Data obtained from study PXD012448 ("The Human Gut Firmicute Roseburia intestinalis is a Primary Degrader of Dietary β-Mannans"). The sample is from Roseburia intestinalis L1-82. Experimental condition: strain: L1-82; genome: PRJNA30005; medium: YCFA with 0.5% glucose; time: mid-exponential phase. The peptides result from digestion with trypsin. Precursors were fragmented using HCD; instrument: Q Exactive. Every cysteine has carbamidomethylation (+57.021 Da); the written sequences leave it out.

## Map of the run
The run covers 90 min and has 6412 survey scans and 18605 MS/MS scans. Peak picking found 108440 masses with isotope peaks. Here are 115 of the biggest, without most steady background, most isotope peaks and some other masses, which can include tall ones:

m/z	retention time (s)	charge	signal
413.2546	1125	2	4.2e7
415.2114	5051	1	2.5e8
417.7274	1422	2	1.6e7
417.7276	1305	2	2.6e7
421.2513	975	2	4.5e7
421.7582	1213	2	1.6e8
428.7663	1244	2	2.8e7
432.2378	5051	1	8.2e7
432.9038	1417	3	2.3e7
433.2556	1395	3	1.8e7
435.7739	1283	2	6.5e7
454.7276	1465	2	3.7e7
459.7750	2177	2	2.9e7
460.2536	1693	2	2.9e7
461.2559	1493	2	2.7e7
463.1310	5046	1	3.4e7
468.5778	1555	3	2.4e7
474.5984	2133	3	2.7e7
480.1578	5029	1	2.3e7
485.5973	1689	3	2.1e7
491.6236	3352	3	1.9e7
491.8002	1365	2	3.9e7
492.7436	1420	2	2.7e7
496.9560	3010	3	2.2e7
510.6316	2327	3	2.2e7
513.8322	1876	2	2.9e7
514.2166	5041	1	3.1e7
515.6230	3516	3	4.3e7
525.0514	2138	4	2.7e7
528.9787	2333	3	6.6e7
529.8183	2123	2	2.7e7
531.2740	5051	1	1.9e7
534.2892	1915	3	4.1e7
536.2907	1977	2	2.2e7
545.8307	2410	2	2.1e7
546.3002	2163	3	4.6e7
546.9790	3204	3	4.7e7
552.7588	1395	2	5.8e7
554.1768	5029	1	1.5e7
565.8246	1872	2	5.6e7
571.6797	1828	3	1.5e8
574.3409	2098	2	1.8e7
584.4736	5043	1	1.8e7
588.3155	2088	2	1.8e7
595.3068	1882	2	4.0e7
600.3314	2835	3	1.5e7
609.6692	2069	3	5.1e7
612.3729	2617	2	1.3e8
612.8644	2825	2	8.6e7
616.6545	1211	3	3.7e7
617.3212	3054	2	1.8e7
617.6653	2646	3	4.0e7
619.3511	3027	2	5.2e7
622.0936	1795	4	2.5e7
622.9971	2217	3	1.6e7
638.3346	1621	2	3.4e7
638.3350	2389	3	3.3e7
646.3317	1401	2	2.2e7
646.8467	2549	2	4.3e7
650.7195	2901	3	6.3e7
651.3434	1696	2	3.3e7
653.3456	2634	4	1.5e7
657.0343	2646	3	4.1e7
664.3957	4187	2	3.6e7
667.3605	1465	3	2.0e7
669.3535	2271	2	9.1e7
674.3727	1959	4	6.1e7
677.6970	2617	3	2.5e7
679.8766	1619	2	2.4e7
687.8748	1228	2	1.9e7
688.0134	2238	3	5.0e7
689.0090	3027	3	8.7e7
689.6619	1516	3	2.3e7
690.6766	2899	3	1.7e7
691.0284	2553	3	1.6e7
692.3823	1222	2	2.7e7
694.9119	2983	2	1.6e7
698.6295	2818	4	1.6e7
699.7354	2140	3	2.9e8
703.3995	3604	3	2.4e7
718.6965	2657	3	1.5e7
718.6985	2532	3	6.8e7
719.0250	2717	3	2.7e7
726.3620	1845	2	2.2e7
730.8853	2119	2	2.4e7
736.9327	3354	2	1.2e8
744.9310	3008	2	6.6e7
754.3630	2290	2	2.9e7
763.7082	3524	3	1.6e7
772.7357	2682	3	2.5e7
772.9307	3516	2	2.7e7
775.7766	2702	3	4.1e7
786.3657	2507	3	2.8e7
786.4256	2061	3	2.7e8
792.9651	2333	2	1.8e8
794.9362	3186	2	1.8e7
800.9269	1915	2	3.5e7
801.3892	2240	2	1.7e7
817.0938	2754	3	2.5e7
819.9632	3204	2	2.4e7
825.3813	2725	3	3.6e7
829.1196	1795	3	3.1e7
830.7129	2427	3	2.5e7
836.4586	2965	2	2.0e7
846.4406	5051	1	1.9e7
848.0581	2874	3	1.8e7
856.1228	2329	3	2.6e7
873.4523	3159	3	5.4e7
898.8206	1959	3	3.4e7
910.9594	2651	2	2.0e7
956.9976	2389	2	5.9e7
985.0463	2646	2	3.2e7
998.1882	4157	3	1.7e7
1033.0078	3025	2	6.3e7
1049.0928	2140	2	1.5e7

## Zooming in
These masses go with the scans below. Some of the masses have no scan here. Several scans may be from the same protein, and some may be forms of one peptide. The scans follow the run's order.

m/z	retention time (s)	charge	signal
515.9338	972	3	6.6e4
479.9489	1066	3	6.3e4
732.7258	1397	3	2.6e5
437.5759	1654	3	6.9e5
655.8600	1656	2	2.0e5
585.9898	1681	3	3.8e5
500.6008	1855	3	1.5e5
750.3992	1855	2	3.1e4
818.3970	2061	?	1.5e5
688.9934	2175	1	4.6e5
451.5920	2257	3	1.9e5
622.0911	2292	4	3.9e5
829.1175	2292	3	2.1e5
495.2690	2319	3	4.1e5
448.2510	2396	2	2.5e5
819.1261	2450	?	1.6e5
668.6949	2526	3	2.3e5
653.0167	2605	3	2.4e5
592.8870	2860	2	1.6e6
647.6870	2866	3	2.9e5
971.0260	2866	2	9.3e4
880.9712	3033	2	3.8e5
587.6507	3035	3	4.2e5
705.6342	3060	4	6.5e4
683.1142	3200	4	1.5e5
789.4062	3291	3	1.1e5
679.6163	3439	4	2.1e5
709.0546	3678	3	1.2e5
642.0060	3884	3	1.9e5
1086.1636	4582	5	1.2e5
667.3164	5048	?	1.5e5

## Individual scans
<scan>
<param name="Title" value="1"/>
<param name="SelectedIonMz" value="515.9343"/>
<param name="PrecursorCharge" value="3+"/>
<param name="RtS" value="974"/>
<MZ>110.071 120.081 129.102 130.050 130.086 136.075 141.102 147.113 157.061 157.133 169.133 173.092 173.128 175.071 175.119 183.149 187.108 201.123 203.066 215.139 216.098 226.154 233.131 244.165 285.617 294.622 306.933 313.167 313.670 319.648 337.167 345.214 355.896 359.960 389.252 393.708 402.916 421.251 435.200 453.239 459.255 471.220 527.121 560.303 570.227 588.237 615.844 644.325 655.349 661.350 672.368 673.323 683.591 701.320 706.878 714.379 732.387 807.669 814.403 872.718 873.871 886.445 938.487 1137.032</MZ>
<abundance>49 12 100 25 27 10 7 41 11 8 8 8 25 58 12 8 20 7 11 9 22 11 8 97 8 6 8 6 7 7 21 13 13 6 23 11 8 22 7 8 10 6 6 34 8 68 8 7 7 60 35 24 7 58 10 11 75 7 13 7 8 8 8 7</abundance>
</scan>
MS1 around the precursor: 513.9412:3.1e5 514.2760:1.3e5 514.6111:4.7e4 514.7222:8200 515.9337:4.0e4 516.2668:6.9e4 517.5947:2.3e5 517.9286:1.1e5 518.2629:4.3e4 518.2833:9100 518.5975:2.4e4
Fragment assignments: 129.102: y1-H2O | 244.165: y2 | 732.387: y7 | 588.237: b5 | 661.350: y6 | 701.320: b6 | 175.071: a2 | 147.113: y1 | 672.368: y12 2+ | 560.303: y5 | 130.086: y1-NH3 | 673.323: a6 | 216.098: int(TN) | 345.214: y3 | 814.403: b7 | 714.379: y7-H2O | 203.066: b2 | 226.154: y2-H2O | 706.878: y13-H2O 2+ | 459.255: y4 | 570.227: b5-H2O | 285.617: b5-H2O 2+ | 173.092: int(AT) | 644.325: y6-NH3 | 294.622: b5 2+
Sequences that fit: {"DSNDRLIATTNTPK": "99%"}

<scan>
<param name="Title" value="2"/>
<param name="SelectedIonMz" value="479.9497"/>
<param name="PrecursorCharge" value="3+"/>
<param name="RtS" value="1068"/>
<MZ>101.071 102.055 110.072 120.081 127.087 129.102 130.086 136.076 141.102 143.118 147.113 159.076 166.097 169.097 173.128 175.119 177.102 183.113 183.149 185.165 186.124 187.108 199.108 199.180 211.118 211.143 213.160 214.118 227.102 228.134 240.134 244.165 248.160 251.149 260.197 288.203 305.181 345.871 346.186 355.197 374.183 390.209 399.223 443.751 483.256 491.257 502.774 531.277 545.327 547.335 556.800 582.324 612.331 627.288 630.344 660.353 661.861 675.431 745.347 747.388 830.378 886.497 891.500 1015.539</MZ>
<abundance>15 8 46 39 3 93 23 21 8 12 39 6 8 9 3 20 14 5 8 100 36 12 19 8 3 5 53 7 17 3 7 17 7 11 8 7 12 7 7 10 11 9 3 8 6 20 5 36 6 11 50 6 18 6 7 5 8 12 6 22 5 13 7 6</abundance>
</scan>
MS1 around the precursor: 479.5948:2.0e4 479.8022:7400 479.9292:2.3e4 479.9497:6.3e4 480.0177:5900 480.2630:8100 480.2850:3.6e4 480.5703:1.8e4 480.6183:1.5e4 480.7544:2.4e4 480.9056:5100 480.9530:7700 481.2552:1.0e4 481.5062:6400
Fragment assignments: 185.165: a2 | 129.102: y1-H2O | 213.160: b2 | 556.800: y10 2+ | 147.113: y1 | 531.277: y5 | 130.086: y1-NH3 | 612.331: y6-H2O | 101.071: imm(Q) | 886.497: y8 | 305.181: y3 | 355.197: int(PEK) | 443.751: y8 2+ | 102.055: imm(E) | 630.344: y6 | 248.160: y2 | 582.324: int(PEKQV) | 1015.539: y9 | 483.256: int(PEKQ)
Sequences that fit: {"VLLPEKQVPEGTK": "99%"}

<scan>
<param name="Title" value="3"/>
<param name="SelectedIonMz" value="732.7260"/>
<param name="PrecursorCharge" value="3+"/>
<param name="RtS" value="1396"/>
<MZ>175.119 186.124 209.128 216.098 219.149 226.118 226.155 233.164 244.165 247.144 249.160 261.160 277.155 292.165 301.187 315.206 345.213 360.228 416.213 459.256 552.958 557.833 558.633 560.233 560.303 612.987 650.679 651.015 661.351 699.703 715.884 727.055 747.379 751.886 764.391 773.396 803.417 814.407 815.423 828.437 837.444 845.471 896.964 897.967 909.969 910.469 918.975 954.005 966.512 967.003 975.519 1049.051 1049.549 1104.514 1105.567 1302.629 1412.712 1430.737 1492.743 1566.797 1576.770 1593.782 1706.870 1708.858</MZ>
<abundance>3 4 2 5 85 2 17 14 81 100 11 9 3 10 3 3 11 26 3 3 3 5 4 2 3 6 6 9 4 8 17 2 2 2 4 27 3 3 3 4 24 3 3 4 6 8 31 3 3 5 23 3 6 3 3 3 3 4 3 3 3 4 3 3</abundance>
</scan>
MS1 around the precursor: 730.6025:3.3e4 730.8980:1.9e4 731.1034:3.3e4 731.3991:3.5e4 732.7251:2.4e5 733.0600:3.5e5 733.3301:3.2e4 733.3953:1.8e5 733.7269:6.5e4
Compared with scan 1, the neutral mass is about 650.38 Da heavier. Shared peaks include that scan's y2, y3, y4, y5 and y6.
Fragment assignments: 247.144: b2 | 219.149: a2 | 244.165: y2 | 918.975: y16 2+ | 773.396: y14 2+ | 360.228: b3 | 837.444: y15 2+ | 975.519: y17 2+ | 715.884: y13 2+ | 226.155: y2-H2O | 233.164: int(FL-CO) | 249.160: int(LY-CO) | 345.213: y3 | 292.165: int(YK) | 261.160: int(FL) | 651.015: y17 3+ 13C | 699.703: y18 3+ | 910.469: y16-NH3 2+ | 650.679: y17 3+ | 909.969: y16-H2O 2+ | 612.987: y16 3+ | 1049.549: y18 2+ 13C | 967.003: y17-NH3 2+ | 557.833: y10 2+ | 216.098: int(TN) | 828.437: y8-NH3 | 764.391: y14-H2O 2+ | 661.351: y6 | 560.303: y5 | 966.512: y17-H2O 2+ | 1049.051: y18 2+ | 459.256: y4 | 277.155: int(LY) | 845.471: y8 | 727.055: p-NH3 3+
Sequences that fit: {"VFLYKDSNDRLIATTNTPK": "99%"}

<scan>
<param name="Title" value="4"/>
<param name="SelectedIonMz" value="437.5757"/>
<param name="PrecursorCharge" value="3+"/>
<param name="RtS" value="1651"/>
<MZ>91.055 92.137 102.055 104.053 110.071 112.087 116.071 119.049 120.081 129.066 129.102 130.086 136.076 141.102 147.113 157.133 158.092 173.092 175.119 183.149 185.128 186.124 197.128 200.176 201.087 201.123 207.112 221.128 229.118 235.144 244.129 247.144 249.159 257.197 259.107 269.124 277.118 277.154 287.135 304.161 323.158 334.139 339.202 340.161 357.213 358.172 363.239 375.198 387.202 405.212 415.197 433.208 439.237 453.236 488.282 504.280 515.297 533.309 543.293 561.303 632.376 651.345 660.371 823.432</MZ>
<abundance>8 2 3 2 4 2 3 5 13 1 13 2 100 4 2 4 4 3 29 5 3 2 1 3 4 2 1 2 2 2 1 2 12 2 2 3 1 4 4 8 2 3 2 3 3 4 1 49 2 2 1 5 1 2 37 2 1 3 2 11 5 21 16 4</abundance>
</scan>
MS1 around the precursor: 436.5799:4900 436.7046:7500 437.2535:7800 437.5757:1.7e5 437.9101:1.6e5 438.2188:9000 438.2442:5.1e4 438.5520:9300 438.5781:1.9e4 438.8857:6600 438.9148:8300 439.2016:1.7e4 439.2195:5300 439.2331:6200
Fragment assignments: 136.076: imm(Y) | 375.198: y3 | 488.282: y4 | 175.119: y1 | 651.345: y5 | 660.371: b6 | 120.081: imm(F) | 249.159: int(YL-CO) | 561.303: b5 | 304.161: y2 | 632.376: a6 | 433.208: int(VEFG) | 201.087: int(AE) | 823.432: b7 | 158.092: y1-NH3 | 277.154: int(YL) | 358.172: y3-NH3 | 287.135: y2-NH3 | 157.133: int(LA-CO) | 102.055: imm(E) | 334.139: int(EFG) | 200.176: a2 | 357.213: b3 | 173.092: int(AE-CO) | 185.128: int(LA) | 533.309: a5 | 504.280: b4 | 112.087: imm(R-NH3) | 259.107: int(EF-H2O) | 339.202: b3-H2O | 543.293: b5-H2O | 201.123: int(VE-CO) | 229.118: int(VE) | 277.118: int(EF) | 244.129: b4-NH3 2+
Sequences that fit: {"KVEFGVYLAER": "99%"}

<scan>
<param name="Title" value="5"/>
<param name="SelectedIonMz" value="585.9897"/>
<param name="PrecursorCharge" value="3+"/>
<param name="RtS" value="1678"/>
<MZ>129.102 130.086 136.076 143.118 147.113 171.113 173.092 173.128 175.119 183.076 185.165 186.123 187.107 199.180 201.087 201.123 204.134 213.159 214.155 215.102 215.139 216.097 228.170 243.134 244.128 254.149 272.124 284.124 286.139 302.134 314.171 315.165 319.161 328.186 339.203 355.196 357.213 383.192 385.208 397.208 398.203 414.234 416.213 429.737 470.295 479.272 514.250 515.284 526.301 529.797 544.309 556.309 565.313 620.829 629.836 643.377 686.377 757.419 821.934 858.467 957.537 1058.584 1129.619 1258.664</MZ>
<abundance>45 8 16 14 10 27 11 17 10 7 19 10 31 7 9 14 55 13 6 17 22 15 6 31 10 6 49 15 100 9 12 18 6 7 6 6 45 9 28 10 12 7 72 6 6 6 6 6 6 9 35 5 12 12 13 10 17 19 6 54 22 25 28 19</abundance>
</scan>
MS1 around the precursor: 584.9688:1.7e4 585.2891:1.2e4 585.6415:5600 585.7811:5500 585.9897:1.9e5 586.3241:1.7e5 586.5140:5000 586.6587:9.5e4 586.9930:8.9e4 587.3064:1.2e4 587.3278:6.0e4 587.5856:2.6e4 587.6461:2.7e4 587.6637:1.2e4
Fragment assignments: 286.139: b3 | 416.213: y4 | 204.134: y2 | 858.467: y8 | 272.124: int(GDV) | 357.213: a4 | 129.102: y1-H2O | 544.309: y5 | 243.134: int(IE) | 187.107: y2-NH3 | 385.208: b4 | 1129.619: y11 | 171.113: b2 | 1058.584: y10 | 957.537: y9 | 215.139: int(IE-CO) | 1258.664: y12 | 185.165: int(VI-CO) | 757.419: y7 | 315.165: int(VTN) | 686.377: y13 2+ | 173.128: int(TV-CO) | 215.102: int(DV) | 216.097: int(TN) | 143.118: a2 | 201.123: int(TV) | 629.836: y12 2+ | 213.159: int(VI) | 620.829: y12-H2O 2+ | 565.313: y11 2+ | 398.203: y4-H2O | 314.171: int(IEA) | 173.092: int(AT) | 643.377: y6 | 186.123: y2-H2O | 147.113: y1 | 529.797: y10 2+ | 302.134: y3-NH3 | 201.087: int(EA) | 130.086: y1-NH3 | 414.234: int(VTNV) | 328.186: int(DVI) | 183.076: int(EA-H2O) | 319.161: y3 | 429.737: y8 2+ | 479.272: y9 2+ | 821.934: y16 2+ | 228.170: int(VK) | 526.301: y5-H2O | 556.309: y11-H2O 2+
Sequences that fit: {"IGDVIEATVTNVKPDGK": "99%"}

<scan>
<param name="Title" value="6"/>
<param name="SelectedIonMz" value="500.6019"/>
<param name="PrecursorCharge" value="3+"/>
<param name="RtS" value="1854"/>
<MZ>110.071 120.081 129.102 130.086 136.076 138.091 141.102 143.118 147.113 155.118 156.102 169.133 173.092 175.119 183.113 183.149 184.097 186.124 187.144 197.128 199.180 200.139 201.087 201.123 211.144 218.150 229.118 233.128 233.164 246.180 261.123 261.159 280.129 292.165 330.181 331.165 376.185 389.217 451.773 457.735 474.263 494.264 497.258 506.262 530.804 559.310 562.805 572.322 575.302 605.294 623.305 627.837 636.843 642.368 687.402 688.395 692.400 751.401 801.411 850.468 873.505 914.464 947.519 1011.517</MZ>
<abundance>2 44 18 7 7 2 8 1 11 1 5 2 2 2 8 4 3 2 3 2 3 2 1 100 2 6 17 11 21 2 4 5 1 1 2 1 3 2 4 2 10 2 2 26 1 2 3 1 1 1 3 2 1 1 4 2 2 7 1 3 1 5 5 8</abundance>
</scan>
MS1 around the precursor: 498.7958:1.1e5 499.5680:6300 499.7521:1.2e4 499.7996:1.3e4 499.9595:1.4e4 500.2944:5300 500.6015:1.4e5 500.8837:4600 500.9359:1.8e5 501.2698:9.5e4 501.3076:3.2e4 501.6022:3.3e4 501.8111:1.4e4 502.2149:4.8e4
Fragment assignments: 201.123: a2 | 120.081: imm(F) | 506.262: y8 2+ | 233.164: int(LF-CO) | 129.102: y1-H2O | 229.118: b2 | 233.128: int(PY-CO) | 147.113: y1 | 474.263: y8-CH4SO 2+ | 1011.517: y8 | 130.086: y1-NH3 | 751.401: y6 | 136.076: imm(Y) | 947.519: y8-CH4SO | 914.464: y7 | 261.159: int(LF) | 183.149: int(LP-CO) | 687.402: y6-CH4SO | 261.123: int(PY) | 623.305: y5 | 562.805: y9 2+ | 850.468: y7-CH4SO | 376.185: b3 | 211.144: int(LP) | 457.735: y7 2+ | 559.310: y5-CH4SO | 246.180: y2 | 494.264: y4 | 497.258: y8-H2O 2+ | 389.217: int(PYK) | 530.804: y9-CH4SO 2+ | 292.165: int(YK) | 605.294: y5-H2O
Sequences that fit: {"DLFLPYKEM(+15.99)TVK": "99%"}

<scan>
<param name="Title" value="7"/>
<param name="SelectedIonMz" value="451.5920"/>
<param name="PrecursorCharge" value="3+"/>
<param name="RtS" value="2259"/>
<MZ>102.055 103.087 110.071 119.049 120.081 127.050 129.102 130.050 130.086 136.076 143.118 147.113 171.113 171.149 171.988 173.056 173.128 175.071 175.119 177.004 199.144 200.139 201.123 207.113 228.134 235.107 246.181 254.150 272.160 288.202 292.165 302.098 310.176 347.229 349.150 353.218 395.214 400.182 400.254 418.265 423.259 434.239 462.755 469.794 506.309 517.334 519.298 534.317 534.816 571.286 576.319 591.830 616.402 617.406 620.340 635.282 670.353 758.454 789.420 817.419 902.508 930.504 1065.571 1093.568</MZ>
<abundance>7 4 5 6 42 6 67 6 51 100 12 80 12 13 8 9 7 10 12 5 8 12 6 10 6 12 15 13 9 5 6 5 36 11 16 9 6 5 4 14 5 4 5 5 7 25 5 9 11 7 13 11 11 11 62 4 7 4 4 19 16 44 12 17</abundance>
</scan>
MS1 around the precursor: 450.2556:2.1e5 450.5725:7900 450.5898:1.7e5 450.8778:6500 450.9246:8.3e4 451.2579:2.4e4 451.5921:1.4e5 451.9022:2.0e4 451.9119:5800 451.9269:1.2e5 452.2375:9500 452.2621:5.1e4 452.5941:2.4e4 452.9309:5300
Fragment assignments: 136.076: imm(Y) | 147.113: y1 | 129.102: y1-H2O | 620.340: y10 2+ | 130.086: y1-NH3 | 930.504: b8 | 120.081: imm(F) | 310.176: y2 | 902.508: a8 | 171.113: b2 | 143.118: a2 | 591.830: y9 2+ | 534.816: y8 2+ 13C | 173.056: int(GD) | 534.317: y8 2+ | 102.055: imm(E) | 292.165: y2-H2O | 469.794: y7 2+ | 423.259: y3 | 302.098: int(GDE)
Sequences that fit: {"IGDELRVFLYK": "99%"}
Probably co-isolated: YANIGDVVVATVK, 3+, precursor 450.26. Ions: 235.107: b2 | 246.181: y2 | 347.229: y3 | 349.150: b3 | 418.265: y4 | 517.334: y5 | 616.402: y6

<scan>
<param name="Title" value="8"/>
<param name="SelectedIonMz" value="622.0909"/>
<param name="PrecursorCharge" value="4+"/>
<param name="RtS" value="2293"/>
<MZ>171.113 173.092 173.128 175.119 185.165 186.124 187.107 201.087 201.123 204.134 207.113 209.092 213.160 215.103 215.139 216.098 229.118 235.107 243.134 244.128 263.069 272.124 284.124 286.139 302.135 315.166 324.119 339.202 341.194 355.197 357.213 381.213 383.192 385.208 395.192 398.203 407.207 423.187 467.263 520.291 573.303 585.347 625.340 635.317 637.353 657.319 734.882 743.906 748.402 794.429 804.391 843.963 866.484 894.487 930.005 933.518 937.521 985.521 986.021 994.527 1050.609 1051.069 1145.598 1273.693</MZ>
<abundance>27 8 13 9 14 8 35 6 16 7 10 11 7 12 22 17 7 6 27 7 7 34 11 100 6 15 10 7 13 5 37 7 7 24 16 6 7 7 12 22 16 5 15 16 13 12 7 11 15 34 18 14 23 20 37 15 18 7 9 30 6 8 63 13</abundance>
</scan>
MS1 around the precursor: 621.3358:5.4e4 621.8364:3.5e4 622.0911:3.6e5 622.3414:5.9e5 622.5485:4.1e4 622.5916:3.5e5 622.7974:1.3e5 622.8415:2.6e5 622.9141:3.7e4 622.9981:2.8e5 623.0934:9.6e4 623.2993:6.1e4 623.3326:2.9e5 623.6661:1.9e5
Compared with scan 5, the neutral mass is about 729.39 Da heavier. The peaks in common include that scan's b2, b3 and b4. Moved by the same mass, divided by the ion's charge: scan 5's y2 to 933.518 (y8 here), y4 to 1145.598 (y10 here), y5 to 1273.693 (y11 here), y8 2+ to 794.429 (y14 2+ here), y9 2+ to 843.963 (y15 2+ here).
Fragment assignments: 286.139: b3 | 1145.598: y10 | 357.213: a4 | 930.005: y17 2+ | 187.107: int(DV-CO) | 794.429: y14 2+ | 272.124: int(GDV) | 994.527: y18 2+ | 171.113: b2 | 243.134: int(IE) | 385.208: b4 | 215.139: int(IT) | 520.291: y4 | 894.487: y16 2+ | 216.098: int(TN) | 201.123: int(TV) | 635.317: y5 | 573.303: y10 2+ | 315.166: int(VTN) | 748.402: y6 | 933.518: y8 | 185.165: int(VI-CO) | 843.963: y15 2+ | 1273.693: y11 | 173.128: int(TV-CO) | 637.353: y11 2+ | 467.263: y8 2+ | 215.103: int(DV) | 284.124: int(EAT-H2O) | 743.906: y13 2+ | 986.021: y18-NH3 2+ | 175.119: y1 | 186.124: int(GK) | 173.092: int(AT) | 1051.069: y19 2+ | 213.160: int(VI) | 407.207: y3 | 229.118: int(LD) | 985.521: y18-H2O 2+ | 201.087: int(EA) | 398.203: int(KPDG) | 302.135: int(EAT)
Sequences that fit: {"IGDVIEATVTNVKPDGKLDITMR": "99%"}
Probably co-isolated: VADLGVDM(+15.99)LAAGIGNIHGK, 3+, precursor 623.00. Ions: 204.134: y2 | 341.194: y3 | 625.340: y6 | 866.484: y9 | 937.521: y10 | 1050.609: y11

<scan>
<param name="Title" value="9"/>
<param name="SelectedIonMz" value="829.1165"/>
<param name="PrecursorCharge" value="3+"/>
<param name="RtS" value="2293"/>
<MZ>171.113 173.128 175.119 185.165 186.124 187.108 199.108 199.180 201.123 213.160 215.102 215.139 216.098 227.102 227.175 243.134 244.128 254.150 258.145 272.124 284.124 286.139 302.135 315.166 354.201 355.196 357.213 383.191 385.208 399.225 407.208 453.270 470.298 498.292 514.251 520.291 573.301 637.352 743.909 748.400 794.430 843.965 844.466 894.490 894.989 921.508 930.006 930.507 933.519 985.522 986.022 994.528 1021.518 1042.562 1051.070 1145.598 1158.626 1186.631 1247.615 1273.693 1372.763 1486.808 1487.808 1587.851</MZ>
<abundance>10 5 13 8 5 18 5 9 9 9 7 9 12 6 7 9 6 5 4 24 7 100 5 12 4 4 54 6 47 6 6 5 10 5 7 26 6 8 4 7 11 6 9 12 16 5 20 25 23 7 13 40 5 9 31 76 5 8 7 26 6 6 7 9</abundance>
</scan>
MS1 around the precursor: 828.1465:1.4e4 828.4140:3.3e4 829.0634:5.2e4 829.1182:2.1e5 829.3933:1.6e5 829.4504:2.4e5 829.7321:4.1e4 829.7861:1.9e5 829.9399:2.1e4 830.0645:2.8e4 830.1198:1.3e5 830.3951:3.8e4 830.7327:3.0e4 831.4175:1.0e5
Same neutral mass as scan 8, in a different charge state and at about the same time. Shared peaks include that scan's y11 2+, y13 2+, y14 2+, y15 2+, y16 2+, y17 2+, y18 2+ and y19 2+.
Fragment assignments: 286.139: b3 | 1145.598: y10 | 357.213: a4 | 385.208: b4 | 994.528: y18 2+ | 1051.070: y19 2+ | 520.291: y4 | 1273.693: y11 | 930.507: y17 2+ 13C | 272.124: int(GDV) | 933.519: y8 | 930.006: y17 2+ | 187.108: int(DV-CO) | 894.989: y16 2+ 13C | 175.119: y1 | 986.022: y18-NH3 2+ | 315.166: int(VTN) | 894.490: y16 2+ | 216.098: int(TN) | 794.430: y14 2+ | 171.113: b2 | 470.298: a5 | 215.139: int(IT) | 213.160: int(VI) | 844.466: y15 2+ 13C | 1587.851: y14 | 1042.562: y19-NH3 2+ | 201.123: int(TV) | 243.134: int(IE) | 185.165: int(VI-CO) | 637.352: y11 2+ | 1186.631: y22 2+ | 985.522: y18-H2O 2+ | 1487.808: y13 13C | 284.124: int(EAT-H2O) | 748.400: y6 | 215.102: int(DV) | 843.965: y15 2+ | 573.301: y10 2+ | 1372.763: y12 | 407.208: y3 | 1486.808: y13 | 498.292: b5 | 186.124: int(GK) | 173.128: int(TV-CO) | 302.135: int(EAT) | 258.145: a3 | 743.909: y13 2+
Sequences that fit: {"IGDVIEATVTNVKPDGKLDITMR": "99%"}

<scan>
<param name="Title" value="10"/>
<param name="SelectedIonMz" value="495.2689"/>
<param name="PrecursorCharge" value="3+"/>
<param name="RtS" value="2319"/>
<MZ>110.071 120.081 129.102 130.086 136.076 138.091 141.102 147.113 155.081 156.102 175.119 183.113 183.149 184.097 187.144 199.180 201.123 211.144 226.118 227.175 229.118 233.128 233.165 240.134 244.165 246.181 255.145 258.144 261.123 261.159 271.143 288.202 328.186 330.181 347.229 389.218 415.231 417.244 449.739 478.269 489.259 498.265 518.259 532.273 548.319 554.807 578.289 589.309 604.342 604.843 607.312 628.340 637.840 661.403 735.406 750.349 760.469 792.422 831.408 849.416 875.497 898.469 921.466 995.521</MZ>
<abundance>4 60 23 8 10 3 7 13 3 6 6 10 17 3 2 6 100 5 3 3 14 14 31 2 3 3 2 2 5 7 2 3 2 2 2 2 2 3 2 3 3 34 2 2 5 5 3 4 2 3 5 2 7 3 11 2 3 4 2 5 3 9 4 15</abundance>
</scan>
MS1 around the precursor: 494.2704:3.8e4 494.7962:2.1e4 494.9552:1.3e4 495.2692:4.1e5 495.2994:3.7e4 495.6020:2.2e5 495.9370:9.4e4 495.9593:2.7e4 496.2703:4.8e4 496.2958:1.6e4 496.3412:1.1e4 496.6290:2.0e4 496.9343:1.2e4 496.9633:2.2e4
Against scan 6, the neutral mass is about 16.00 Da lighter. Shared peaks include scan 6's b2, y1 and y2. Shifted by that mass, divided by the ion's charge: scan 6's y4 to 478.269, y5 to 607.312, y6 to 735.406, y7 to 898.469, y7 2+ to 449.739.
Fragment assignments: 201.123: a2 | 120.081: imm(F) | 498.265: y8 2+ | 233.165: int(LF-CO) | 129.102: y1-H2O | 183.149: int(LP-CO) | 995.521: y8 | 229.118: b2 | 233.128: int(PY-CO) | 147.113: y1 | 735.406: y6 | 136.076: imm(Y) | 898.469: y7 | 130.086: y1-NH3 | 261.159: int(LF) | 211.144: int(LP) | 261.123: int(PY) | 554.807: y9 2+ | 607.312: y5 | 478.269: y4 | 489.259: p-H2O 3+ | 246.181: y2 | 449.739: y7 2+ | 347.229: y3 | 750.349: int(PYKEMT) | 389.218: int(PYK) | 258.144: int(KE) | 518.259: int(PYKE) | 240.134: int(KE-H2O) | 628.340: y10 2+
Sequences that fit: {"DLFLPYKEMTVK": "99%"}

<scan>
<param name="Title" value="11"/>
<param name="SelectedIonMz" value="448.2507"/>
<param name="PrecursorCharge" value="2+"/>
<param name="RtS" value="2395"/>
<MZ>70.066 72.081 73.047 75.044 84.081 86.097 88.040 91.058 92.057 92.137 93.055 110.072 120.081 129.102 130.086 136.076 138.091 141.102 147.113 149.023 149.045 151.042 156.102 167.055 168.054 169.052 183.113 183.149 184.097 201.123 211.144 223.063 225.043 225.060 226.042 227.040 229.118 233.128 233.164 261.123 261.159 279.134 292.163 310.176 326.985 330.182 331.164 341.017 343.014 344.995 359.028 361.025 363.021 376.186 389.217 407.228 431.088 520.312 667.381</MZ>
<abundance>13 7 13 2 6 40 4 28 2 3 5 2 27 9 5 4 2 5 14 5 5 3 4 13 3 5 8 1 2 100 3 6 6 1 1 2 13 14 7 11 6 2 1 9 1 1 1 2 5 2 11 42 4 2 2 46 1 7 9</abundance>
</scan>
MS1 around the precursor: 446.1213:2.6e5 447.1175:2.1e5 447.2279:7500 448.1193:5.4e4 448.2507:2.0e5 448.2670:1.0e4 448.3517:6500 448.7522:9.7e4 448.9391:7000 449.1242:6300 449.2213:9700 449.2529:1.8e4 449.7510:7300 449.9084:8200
Compared with scan 10, the neutral mass is about 588.30 Da lighter. Shared peaks include that scan's b2 and y1. Shifted by that mass: that scan's y7 to 310.176 (y2 here), y8 to 407.228 (y3 here).
Fragment assignments: 201.123: a2 | 407.228: y3 | 86.097: imm(L/I) | 120.081: imm(F) | 147.113: y1 | 233.128: int(PY-CO) | 229.118: b2 | 70.066: imm(P) | 261.123: int(PY) | 310.176: y2 | 667.381: y5 | 129.102: y1-H2O | 520.312: y4 | 233.164: int(LF-CO) | 84.081: imm(K-NH3) | 261.159: int(LF) | 130.086: y1-NH3 | 136.076: imm(Y) | 88.040: a1 | 211.144: int(LP) | 376.186: b3 | 389.217: y3-H2O | 183.149: int(LP-CO) | 292.163: y2-H2O
Sequences that fit: {"DLFLPYK": "99%"}

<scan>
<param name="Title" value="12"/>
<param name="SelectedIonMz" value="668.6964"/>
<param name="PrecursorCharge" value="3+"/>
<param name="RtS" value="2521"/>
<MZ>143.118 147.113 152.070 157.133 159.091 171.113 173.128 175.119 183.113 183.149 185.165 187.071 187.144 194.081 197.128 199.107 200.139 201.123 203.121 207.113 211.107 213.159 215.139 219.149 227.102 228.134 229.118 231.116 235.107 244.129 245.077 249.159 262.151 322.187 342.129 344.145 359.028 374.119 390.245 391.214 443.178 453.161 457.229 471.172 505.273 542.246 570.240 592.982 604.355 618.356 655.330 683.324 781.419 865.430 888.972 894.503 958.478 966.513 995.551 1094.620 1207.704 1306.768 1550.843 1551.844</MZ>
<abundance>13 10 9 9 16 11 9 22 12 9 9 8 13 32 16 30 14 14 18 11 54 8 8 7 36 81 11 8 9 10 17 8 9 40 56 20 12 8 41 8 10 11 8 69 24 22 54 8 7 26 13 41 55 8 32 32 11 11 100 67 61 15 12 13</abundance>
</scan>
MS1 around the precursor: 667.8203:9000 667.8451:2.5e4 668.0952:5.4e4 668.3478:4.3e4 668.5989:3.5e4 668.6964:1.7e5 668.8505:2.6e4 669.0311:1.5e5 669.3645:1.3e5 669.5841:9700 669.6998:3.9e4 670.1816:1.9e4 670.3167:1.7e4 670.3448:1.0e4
Fragment assignments: 995.551: y8 | 228.134: b2 | 471.172: int(PEDE) | 1094.620: y9 | 1207.704: y10 | 342.129: int(PED) | 781.419: y6 | 570.240: int(PEDEV) | 211.107: b2-NH3 | 390.245: y3 | 683.324: int(PEDEVL) | 227.102: int(PE) | 894.503: y7 | 888.972: y15 2+ | 199.107: int(PE-CO) | 618.356: y5 | 505.273: y4 | 175.119: y1 | 344.145: int(DEV) | 245.077: int(ED) | 197.128: int(TL-H2O) | 1306.768: y11 | 201.123: int(VT) | 200.139: a2 | 1551.844: y13 13C | 187.144: int(TL-CO) | 1550.843: y13 | 183.113: int(VT-H2O) | 229.118: int(EV) | 244.129: int(DK) | 173.128: int(VT-CO) | 185.165: int(VL-CO) | 262.151: y2 | 592.982: y15 3+ | 215.139: int(TL) | 213.159: int(VL) | 374.119: int(EDE) | 391.214: y6 2+ | 457.229: int(DEVL) | 604.355: y10 2+
Sequences that fit: {"VQPEDEVLVTLYIDKSR": "99%"}

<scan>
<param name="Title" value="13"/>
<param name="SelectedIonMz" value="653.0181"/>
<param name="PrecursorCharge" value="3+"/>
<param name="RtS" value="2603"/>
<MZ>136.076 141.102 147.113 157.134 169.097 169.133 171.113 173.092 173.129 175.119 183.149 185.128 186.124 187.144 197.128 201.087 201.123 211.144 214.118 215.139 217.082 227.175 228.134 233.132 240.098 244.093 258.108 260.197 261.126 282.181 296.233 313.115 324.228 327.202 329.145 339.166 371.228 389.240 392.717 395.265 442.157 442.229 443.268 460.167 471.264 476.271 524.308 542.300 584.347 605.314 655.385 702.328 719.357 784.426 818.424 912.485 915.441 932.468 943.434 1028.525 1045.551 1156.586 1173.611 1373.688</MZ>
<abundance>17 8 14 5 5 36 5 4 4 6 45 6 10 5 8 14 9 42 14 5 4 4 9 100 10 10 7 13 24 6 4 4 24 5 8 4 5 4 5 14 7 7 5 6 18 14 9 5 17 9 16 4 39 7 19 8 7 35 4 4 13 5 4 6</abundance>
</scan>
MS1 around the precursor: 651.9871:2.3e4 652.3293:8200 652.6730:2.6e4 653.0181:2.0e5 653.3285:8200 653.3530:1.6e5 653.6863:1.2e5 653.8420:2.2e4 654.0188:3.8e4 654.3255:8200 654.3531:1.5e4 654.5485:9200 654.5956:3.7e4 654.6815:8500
Fragment assignments: 233.132: a2 | 183.149: int(IP-CO) | 211.144: int(IP) | 719.357: y6 | 932.468: y8 | 261.126: b2 | 324.228: int(IPI) | 818.424: y7 | 471.264: b4 | 584.347: b5 | 655.385: b6 | 476.271: y4 | 395.265: int(PIIA) | 214.118: int(NV) | 147.113: y1 | 201.087: int(AE) | 260.197: y2 | 1045.551: y9 | 186.124: int(NV-CO) | 240.098: int(EQ-H2O) | 244.093: int(NE) | 605.314: y5 | 524.308: int(PIIAE) | 228.134: int(LN) | 912.485: b8 | 197.128: b2-CH4SO | 329.145: int(AEQ) | 915.441: y8-NH3 | 442.229: int(IAEQ) | 784.426: b7 | 258.108: int(EQ) | 460.167: int(NESE) | 185.128: int(IA) | 1373.688: y12 | 157.134: int(IA-CO) | 371.228: y3-H2O | 327.202: int(LNV) | 443.268: a4 | 1156.586: y10-NH3 | 227.175: int(II) | 217.082: int(ES) | 173.092: int(AE-CO) | 1173.611: y10 | 1028.525: y9-NH3 | 389.240: y3 | 702.328: y6-NH3
Sequences that fit: {"M(+15.99)IPIIAEQLNVNESEIK": "99%"}

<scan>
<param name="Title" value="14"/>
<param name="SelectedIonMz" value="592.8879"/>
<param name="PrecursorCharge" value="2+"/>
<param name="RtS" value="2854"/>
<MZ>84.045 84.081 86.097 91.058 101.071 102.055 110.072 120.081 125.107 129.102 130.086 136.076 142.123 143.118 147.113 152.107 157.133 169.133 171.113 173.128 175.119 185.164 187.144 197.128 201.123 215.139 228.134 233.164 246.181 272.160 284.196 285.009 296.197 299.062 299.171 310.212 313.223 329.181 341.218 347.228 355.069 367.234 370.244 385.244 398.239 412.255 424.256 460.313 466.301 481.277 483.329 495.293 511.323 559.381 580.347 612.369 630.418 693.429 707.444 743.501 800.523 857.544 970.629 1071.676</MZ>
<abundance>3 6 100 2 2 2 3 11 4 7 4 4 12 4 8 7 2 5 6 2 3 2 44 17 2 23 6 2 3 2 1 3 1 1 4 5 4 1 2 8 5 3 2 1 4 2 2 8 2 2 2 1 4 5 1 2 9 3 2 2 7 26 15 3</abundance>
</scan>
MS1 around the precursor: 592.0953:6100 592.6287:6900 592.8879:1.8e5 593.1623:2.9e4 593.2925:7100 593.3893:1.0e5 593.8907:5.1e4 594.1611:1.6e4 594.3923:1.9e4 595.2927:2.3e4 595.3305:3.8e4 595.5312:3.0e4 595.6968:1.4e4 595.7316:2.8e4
Fragment assignments: 86.097: imm(L/I) | 187.144: a2 | 857.544: y9 | 215.139: b2 | 197.128: b2-H2O | 970.629: y10 | 630.418: y6 | 347.228: y3 | 147.113: y1 | 460.313: y4 | 129.102: y1-H2O | 800.523: y8 | 228.134: int(LGG) | 84.081: imm(K-NH3) | 171.113: int(LG) | 310.212: b3-H2O | 559.381: y5 | 299.171: int(GGLA) | 143.118: int(LG-CO) | 130.086: y1-NH3 | 246.181: y2 | 1071.676: y11 | 367.234: b4-H2O | 743.501: y7 | 424.256: b5-H2O | 201.123: int(TV) | 341.218: int(LGGL) | 272.160: int(TLG) | 707.444: b8-H2O | 173.128: int(TV-CO) | 385.244: b4 | 329.181: int(TLGG) | 284.196: int(LAV)
Sequences that fit: {"LTLGGLAVLTVK": "99%"}

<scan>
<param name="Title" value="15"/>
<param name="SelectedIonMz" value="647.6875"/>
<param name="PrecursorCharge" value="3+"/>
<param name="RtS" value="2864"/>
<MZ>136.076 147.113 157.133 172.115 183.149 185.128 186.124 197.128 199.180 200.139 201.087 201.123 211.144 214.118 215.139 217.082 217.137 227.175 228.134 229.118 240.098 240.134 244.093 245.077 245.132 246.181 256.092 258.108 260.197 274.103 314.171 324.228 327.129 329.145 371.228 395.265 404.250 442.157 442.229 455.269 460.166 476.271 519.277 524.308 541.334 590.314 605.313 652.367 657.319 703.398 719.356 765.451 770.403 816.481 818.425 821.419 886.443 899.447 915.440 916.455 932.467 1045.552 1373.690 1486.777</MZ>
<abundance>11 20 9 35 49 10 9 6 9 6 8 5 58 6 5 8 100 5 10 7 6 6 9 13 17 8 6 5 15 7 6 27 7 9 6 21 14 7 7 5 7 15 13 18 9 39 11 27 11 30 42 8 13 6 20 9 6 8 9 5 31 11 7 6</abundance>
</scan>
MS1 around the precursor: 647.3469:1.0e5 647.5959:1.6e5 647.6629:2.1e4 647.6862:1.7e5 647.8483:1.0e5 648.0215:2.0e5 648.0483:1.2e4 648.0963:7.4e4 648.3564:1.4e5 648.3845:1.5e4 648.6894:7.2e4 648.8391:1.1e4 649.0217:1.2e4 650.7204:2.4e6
Against scan 13, this peptide measures about 15.99 Da lighter. Recurring here: that scan's y2, y4, y5, y6, y7, y8, y9 and y12. Shifted by that mass: scan 13's b2 to 245.132, b4 to 455.269.
Fragment assignments: 217.137: a2 | 719.356: y6 | 932.467: y8 | 324.228: int(IPI) | 652.367: int(PIIAEQ) | 395.265: int(PIIA) | 818.425: y7 | 147.113: y1 | 524.308: int(PIIAE) | 245.132: b2 | 260.197: y2 | 476.271: y4 | 1045.552: y9 | 605.313: y5 | 915.440: y8-NH3 | 329.145: int(AEQ) | 1373.690: y12 | 442.229: int(IAEQ) | 460.166: int(NESE) | 314.171: int(IAE) | 371.228: y3-H2O | 1486.777: y13 | 455.269: b4
Sequences that fit: {"MIPIIAEQLNVNESEIK": "99%"}

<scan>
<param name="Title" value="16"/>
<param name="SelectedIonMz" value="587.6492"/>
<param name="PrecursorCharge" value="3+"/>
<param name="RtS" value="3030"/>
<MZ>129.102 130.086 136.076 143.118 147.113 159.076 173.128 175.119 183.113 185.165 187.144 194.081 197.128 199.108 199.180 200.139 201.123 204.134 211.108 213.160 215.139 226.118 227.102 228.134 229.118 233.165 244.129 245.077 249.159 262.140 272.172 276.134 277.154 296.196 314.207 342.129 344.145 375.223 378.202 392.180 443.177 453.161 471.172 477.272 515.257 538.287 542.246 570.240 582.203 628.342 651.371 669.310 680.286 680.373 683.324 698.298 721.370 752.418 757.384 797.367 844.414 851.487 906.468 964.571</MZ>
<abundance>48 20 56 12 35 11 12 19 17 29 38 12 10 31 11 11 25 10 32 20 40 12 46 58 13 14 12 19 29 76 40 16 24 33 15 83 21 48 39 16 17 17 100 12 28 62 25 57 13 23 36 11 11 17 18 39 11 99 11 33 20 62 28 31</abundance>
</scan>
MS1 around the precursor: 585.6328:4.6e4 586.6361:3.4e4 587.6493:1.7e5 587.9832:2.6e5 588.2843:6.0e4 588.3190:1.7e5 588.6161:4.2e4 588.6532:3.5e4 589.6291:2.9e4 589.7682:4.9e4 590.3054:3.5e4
Relative to scan 12, the neutral mass is about 243.14 Da lighter. Recurring here: that scan's b2. Moved by the same mass: scan 12's y4 to 262.140 (y2 here), y5 to 375.223 (y3 here), y6 to 538.287 (y4 here), y7 to 651.371 (y5 here), y8 to 752.418 (y6 here).
Fragment assignments: 471.172: int(PEDE) | 752.418: y6 | 342.129: int(PED) | 262.140: y2 | 538.287: y4 | 851.487: y7 | 228.134: b2 | 570.240: int(PEDEV) | 136.076: imm(Y) | 375.223: y3 | 129.102: y1-H2O | 698.298: b6 | 378.202: int(TLY) | 651.371: y5 | 147.113: y1 | 296.196: int(LVT-H2O) | 797.367: b7 | 211.108: b2-NH3 | 964.571: y8 | 344.145: int(DEV) | 130.086: y1-NH3 | 683.324: int(PEDEVL) | 392.180: int(YID) | 314.207: int(LVT) | 244.129: y2-H2O | 477.272: int(VTLY) | 200.139: a2 | 680.286: b6-H2O
Sequences that fit: {"VQPEDEVLVTLYIDK": "99%"}

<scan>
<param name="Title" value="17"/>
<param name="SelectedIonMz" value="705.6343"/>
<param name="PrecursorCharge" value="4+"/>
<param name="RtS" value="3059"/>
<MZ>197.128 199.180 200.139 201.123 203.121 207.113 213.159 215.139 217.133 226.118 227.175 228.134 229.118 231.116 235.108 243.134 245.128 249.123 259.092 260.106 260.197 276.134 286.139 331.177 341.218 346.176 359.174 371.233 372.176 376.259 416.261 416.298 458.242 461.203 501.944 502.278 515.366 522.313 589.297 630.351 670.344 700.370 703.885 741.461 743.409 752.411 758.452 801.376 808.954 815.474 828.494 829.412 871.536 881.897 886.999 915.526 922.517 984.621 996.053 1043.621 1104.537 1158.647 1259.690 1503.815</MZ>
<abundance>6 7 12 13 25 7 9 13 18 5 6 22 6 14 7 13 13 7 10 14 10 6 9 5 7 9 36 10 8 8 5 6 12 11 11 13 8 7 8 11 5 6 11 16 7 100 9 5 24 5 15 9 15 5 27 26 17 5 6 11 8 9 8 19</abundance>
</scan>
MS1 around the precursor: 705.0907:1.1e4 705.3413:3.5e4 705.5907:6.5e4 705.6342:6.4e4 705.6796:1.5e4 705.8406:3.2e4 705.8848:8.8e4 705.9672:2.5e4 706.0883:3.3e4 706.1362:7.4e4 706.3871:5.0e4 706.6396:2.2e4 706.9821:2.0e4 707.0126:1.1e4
Fragment assignments: 752.411: y13 2+ | 359.174: b3 | 886.999: y16 2+ | 915.526: y8 | 203.121: a2 | 808.954: y14 2+ | 228.134: int(QV) | 1503.815: y13 | 217.133: int(PF-CO) | 922.517: y17 2+ | 741.461: y6 | 828.494: y7 | 231.116: b2 | 260.106: int(MQ) | 243.134: int(IE) | 502.278: y13 3+ 13C | 245.128: int(PF) | 215.139: int(IE-CO) | 201.123: int(EV-CO) | 200.139: y3-NH3 2+ | 458.242: b4 | 461.203: int(PFTD) | 1043.621: y9 | 630.351: y11 2+ | 703.885: y12 2+ | 501.944: y13 3+ | 259.092: int(EE) | 371.233: y6 2+ | 346.176: int(PFT) | 1158.647: y10 | 829.412: b7 | 213.159: int(VI) | 589.297: int(PFTDK) | 372.176: int(IEE) | 1259.690: y11 | 1104.537: b10 | 515.366: y4 | 743.409: y13-H2O 2+ | 249.123: int(FT) | 522.313: y9 2+ | 341.218: int(QVI) | 996.053: y18 2+ | 229.118: int(EV) | 276.134: int(FAG) | 700.370: b6 | 416.298: y3 | 331.177: a3
Sequences that fit: {"VMQVIEEFAGVLPFTDKSSPEVIKR": "99%"}

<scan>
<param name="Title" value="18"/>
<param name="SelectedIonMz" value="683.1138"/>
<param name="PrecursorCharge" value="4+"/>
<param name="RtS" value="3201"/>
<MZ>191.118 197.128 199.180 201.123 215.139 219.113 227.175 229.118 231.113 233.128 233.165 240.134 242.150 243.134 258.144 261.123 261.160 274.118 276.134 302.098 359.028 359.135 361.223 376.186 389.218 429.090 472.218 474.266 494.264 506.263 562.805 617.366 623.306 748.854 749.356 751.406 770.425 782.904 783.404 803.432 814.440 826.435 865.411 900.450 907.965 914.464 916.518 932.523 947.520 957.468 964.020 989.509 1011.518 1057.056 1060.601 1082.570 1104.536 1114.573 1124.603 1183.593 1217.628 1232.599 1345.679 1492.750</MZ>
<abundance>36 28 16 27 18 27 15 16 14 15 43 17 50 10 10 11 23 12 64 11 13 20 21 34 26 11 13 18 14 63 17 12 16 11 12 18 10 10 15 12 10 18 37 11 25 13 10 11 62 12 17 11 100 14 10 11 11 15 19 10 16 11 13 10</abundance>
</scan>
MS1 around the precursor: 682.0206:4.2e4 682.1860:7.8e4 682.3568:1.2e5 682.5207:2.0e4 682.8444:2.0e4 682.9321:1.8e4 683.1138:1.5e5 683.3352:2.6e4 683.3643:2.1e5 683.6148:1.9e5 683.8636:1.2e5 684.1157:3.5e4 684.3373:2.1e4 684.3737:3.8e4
Compared with scan 6, the neutral mass is about 1229.64 Da heavier. Recurring here: scan 6's y4, y5, y6, y7, y8, y8 2+ and y9 2+.
Fragment assignments: 1011.518: y8 | 276.134: int(GAF) | 506.263: y8 2+ | 947.520: y8-CH4SO | 242.150: b3 | 376.186: int(FLD) | 389.218: b4 | 361.223: a4 | 359.135: int(DWG) | 1124.603: y9 | 751.406: y6 | 474.266: y8-CH4SO 2+ | 964.020: y16 2+ | 562.805: y9 2+ | 623.306: y5 | 1114.573: y18 2+ | 494.264: y4 | 1057.056: y17 2+ | 1345.679: b12 | 472.218: int(LDWG) | 914.464: y7 | 1082.570: y18-CH4SO 2+ | 814.440: y13 2+ | 1183.593: b20-NH3 2+ | 1060.601: y9-CH4SO
Sequences that fit: {"IGAFLDWGLEKDLFLPYKEM(+15.99)TVK": "99%"}

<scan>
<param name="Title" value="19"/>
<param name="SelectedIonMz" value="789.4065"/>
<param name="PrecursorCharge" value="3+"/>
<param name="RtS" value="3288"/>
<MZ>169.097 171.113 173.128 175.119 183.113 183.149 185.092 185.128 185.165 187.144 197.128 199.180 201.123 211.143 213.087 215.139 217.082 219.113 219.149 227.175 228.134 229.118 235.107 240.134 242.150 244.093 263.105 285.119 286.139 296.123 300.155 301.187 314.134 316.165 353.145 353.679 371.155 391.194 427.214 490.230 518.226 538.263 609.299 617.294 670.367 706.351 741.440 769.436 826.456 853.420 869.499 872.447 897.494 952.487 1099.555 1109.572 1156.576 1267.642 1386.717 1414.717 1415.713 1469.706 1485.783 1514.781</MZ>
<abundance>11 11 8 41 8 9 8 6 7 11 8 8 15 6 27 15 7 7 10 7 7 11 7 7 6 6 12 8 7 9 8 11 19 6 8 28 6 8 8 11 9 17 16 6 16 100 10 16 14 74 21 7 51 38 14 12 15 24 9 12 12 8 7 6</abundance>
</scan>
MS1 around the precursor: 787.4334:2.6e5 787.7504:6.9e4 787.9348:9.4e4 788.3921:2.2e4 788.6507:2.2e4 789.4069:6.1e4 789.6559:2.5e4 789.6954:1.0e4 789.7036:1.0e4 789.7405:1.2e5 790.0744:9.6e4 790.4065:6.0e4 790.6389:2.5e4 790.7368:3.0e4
Fragment assignments: 706.351: y6 | 853.420: y7 | 897.494: b8 | 175.119: y1 | 952.487: y8 | 353.679: y6 2+ | 213.087: int(PD) | 1267.642: b12 | 869.499: a8 | 314.134: int(PDT) | 538.263: y4 | 609.299: y5 | 670.367: b5 | 769.436: b6 | 1156.576: y10 | 1099.555: y9 | 826.456: b7 | 1109.572: b10 | 1415.713: b13 13C | 1414.717: b13 | 169.097: int(AP) | 741.440: a6 | 518.226: int(PDTGF) | 1386.717: a13 | 296.123: int(PDT-H2O) | 185.092: int(PD-CO) | 1469.706: y13 | 427.214: y7 2+ | 391.194: y3 | 217.082: int(DT) | 228.134: int(VGA) | 219.113: int(AF) | 617.294: int(PDTGFV) | 316.165: int(FPA) | 371.155: int(PDTG)
Sequences that fit: {"IRDWVVGAPDTGFVFPAFTDR": "99%"}

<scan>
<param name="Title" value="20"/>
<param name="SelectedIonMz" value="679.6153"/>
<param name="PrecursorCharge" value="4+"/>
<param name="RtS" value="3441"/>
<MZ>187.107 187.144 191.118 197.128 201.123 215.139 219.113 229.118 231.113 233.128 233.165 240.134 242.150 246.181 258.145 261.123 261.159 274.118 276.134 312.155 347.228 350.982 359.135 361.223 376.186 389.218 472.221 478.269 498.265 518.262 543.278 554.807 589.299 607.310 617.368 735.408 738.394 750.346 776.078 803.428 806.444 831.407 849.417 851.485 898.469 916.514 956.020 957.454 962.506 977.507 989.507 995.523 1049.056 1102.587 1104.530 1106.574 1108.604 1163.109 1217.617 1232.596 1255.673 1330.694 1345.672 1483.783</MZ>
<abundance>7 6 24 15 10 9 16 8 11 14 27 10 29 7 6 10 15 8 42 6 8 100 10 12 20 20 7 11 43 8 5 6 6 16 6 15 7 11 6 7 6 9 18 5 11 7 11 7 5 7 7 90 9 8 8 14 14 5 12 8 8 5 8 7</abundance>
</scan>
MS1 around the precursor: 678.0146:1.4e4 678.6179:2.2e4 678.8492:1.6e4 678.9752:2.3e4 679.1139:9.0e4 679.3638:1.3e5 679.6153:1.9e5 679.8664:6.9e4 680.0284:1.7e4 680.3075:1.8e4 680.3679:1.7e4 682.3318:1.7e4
Fragment assignments: 995.523: y8 | 498.265: y8 2+ | 276.134: int(GAF) | 242.150: b3 | 233.165: int(FL-CO) | 191.118: int(AF-CO) | 389.218: b4 | 376.186: int(FLD) | 607.310: y5 | 219.113: int(AF) | 735.408: y6 | 261.159: int(FL) | 1108.604: y9 | 1106.574: y18 2+ | 233.128: int(PY-CO) | 361.223: a4 | 750.346: int(PYKEMT) | 478.269: y4 | 898.469: y7 | 956.020: y16 2+ | 359.135: int(DWG) | 201.123: int(TV) | 261.123: int(PY) | 240.134: int(EK-H2O) | 1049.056: y17 2+ | 347.228: y3 | 1255.673: y10 | 229.118: int(LD) | 518.262: int(PYKE) | 1345.672: b12 | 246.181: y2 | 977.507: y8-H2O | 472.221: int(LDWG) | 1483.783: y12 | 258.145: int(EK) | 589.299: y5-H2O | 554.807: y9 2+ | 806.444: y13 2+ | 1163.109: y19 2+
Sequences that fit: {"IGAFLDWGLEKDLFLPYKEMTVK isolated at M+2": "99%"}

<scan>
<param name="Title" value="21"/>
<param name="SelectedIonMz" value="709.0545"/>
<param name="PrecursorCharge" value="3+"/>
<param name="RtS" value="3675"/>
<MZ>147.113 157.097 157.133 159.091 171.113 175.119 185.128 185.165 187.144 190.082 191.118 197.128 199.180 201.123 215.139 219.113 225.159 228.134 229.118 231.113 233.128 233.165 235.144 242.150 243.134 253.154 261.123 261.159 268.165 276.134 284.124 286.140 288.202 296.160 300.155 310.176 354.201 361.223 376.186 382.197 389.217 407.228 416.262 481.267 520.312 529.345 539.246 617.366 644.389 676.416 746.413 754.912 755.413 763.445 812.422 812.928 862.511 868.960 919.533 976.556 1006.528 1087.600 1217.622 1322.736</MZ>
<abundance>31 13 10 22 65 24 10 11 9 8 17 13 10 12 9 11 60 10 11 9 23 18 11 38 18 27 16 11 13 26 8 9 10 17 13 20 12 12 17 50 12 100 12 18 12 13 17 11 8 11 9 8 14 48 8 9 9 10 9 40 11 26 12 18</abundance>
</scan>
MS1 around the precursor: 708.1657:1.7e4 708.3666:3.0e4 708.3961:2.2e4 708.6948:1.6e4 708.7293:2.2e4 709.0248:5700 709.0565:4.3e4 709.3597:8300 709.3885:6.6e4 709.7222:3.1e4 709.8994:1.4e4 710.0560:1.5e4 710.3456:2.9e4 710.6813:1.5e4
Compared with scan 11, this peptide measures about 1229.65 Da heavier. Shared peaks include that scan's y1, y2, y3 and y4.
Fragment assignments: 407.228: y3 | 171.113: b2 | 763.445: y6-NH3 | 242.150: b3 | 147.113: y1 | 276.134: int(GAF) | 159.091: imm(W) | 310.176: y2 | 1322.736: y11 | 376.186: int(FLD) | 755.413: y12 2+ 13C | 300.155: int(GLE) | 361.223: a4 | 520.312: y4 | 389.217: b4 | 1006.528: y17 2+ | 868.960: y14 2+ | 812.928: y13 2+ 13C | 754.912: y12 2+ | 812.422: y13 2+
Sequences that fit: {"IGAFLDWGLEKDLFLPYK": "99%"}

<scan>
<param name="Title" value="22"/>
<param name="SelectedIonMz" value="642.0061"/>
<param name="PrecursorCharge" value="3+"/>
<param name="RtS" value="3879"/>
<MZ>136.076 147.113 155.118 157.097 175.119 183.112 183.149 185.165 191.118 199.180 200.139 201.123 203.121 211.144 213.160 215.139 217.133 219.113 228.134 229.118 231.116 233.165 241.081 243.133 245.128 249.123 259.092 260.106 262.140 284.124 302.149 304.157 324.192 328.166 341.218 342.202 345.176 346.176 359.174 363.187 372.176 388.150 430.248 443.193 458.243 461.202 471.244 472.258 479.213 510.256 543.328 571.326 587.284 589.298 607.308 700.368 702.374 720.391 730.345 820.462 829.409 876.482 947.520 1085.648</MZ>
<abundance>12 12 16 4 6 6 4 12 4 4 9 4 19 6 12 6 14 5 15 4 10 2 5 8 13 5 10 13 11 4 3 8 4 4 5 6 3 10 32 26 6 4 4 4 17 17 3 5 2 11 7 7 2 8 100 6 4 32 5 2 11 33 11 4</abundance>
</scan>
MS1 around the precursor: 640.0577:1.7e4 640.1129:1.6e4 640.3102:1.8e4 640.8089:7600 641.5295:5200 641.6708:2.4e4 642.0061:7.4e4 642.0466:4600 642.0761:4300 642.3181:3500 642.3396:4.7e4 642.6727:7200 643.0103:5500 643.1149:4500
Fragment assignments: 607.308: y5 | 876.482: y8 | 359.174: b3 | 720.391: y6 | 363.187: y3 | 203.121: a2 | 458.243: b4 | 461.202: int(PFTD) | 228.134: int(QV) | 217.133: int(PF-CO) | 245.128: int(PF) | 260.106: int(MQ) | 213.160: int(VI) | 185.165: int(VI-CO) | 147.113: y1 | 829.409: b7 | 510.256: y4 | 262.140: y2 | 947.520: y9 | 231.116: b2 | 259.092: int(EE) | 346.176: int(PFT) | 200.139: int(QV-CO) | 589.298: y5-H2O | 304.157: y5 2+ | 243.133: int(IE) | 571.326: b5 | 543.328: a5 | 342.202: int(VIE) | 700.368: b6 | 215.139: int(IE-CO) | 211.144: int(LP) | 372.176: int(IEE) | 472.258: int(MQVI) | 341.218: int(QVI) | 241.081: int(EE-H2O) | 219.113: int(FA) | 249.123: int(FT) | 191.118: int(FA-CO) | 328.166: int(PFT-H2O) | 183.149: int(LP-CO) | 430.248: a4 | 324.192: int(VIE-H2O) | 157.097: int(GV) | 345.176: y3-H2O | 471.244: int(VIEE)
Sequences that fit: {"VMQVIEEFAGVLPFTDK isolated at M+1": "99%"}

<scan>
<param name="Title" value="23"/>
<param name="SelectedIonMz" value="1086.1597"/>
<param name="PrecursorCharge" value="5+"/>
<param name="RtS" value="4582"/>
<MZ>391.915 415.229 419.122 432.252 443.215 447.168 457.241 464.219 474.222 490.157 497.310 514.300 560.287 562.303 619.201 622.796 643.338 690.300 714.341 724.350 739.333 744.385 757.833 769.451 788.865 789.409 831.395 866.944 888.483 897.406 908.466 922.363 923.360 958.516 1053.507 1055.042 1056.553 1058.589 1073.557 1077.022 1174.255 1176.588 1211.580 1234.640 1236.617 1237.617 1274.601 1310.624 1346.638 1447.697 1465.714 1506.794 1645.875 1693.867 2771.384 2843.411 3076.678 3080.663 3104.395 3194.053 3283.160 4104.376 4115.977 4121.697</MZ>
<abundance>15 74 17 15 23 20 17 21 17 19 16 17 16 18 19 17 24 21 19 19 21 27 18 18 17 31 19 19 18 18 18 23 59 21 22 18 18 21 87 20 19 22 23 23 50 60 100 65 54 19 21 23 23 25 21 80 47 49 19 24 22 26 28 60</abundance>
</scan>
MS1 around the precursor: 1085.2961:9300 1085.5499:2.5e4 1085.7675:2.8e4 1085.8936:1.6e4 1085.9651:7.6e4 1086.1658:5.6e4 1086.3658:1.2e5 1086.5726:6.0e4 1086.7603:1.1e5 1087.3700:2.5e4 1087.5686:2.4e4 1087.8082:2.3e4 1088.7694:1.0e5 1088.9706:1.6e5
Fragment assignments: nothing assigned
Sequences that fit: not identified

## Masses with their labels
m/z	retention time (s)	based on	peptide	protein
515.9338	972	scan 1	DSNDRLIATTNTPK	cvfB
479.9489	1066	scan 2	VLLPEKQVPEGTK	cvfB
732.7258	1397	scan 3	VFLYKDSNDRLIATTNTPK	cvfB
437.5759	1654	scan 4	KVEFGVYLAER	cvfB
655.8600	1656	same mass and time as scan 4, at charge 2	KVEFGVYLAER	cvfB
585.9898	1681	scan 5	IGDVIEATVTNVKPDGK	cvfB
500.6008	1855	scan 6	DLFLPYKEM(+15.99)TVK	cvfB
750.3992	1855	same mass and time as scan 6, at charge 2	DLFLPYKEM(+15.99)TVK	cvfB
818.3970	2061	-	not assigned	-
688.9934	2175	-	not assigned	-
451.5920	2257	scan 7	IGDELRVFLYK	cvfB
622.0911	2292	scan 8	IGDVIEATVTNVKPDGKLDITMR	cvfB
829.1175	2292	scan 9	IGDVIEATVTNVKPDGKLDITMR	cvfB
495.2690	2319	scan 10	DLFLPYKEMTVK	cvfB
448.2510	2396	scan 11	DLFLPYK	cvfB
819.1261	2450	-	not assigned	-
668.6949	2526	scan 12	VQPEDEVLVTLYIDKSR	cvfB
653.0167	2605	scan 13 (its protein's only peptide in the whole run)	M(+15.99)IPIIAEQLNVNESEIK	acpP (rests on one peptide)
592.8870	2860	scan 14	LTLGGLAVLTVK	cvfB
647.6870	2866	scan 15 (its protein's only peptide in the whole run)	MIPIIAEQLNVNESEIK	acpP (rests on one peptide)
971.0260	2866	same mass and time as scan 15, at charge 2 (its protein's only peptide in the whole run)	MIPIIAEQLNVNESEIK	acpP (rests on one peptide)
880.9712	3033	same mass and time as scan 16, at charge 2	VQPEDEVLVTLYIDK	cvfB
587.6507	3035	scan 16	VQPEDEVLVTLYIDK	cvfB
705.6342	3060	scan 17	VMQVIEEFAGVLPFTDKSSPEVIKR	cvfB
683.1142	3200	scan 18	IGAFLDWGLEKDLFLPYKEM(+15.99)TVK	cvfB
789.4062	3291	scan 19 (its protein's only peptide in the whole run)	IRDWVVGAPDTGFVFPAFTDR	DUF4317 domain-containing protein (C7G716) (rests on one peptide)
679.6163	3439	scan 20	IGAFLDWGLEKDLFLPYKEMTVK isolated at M+2	cvfB
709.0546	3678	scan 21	IGAFLDWGLEKDLFLPYK	cvfB
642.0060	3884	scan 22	VMQVIEEFAGVLPFTDK isolated at M+1	cvfB
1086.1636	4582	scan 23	not assigned	-
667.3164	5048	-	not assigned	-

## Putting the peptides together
- Scans 1, 2, 3, 4, 5, 6, 7, 8, 9, 10, 11, 12, 14, 16, 17, 18, 20, 21 and 22: 16 peptides of Conserved virulence factor B (cvfB, C7G5B4). These scans cover residues 14-24, 31-80, 85-124, 185-207 and 221-245 of its 278 residues.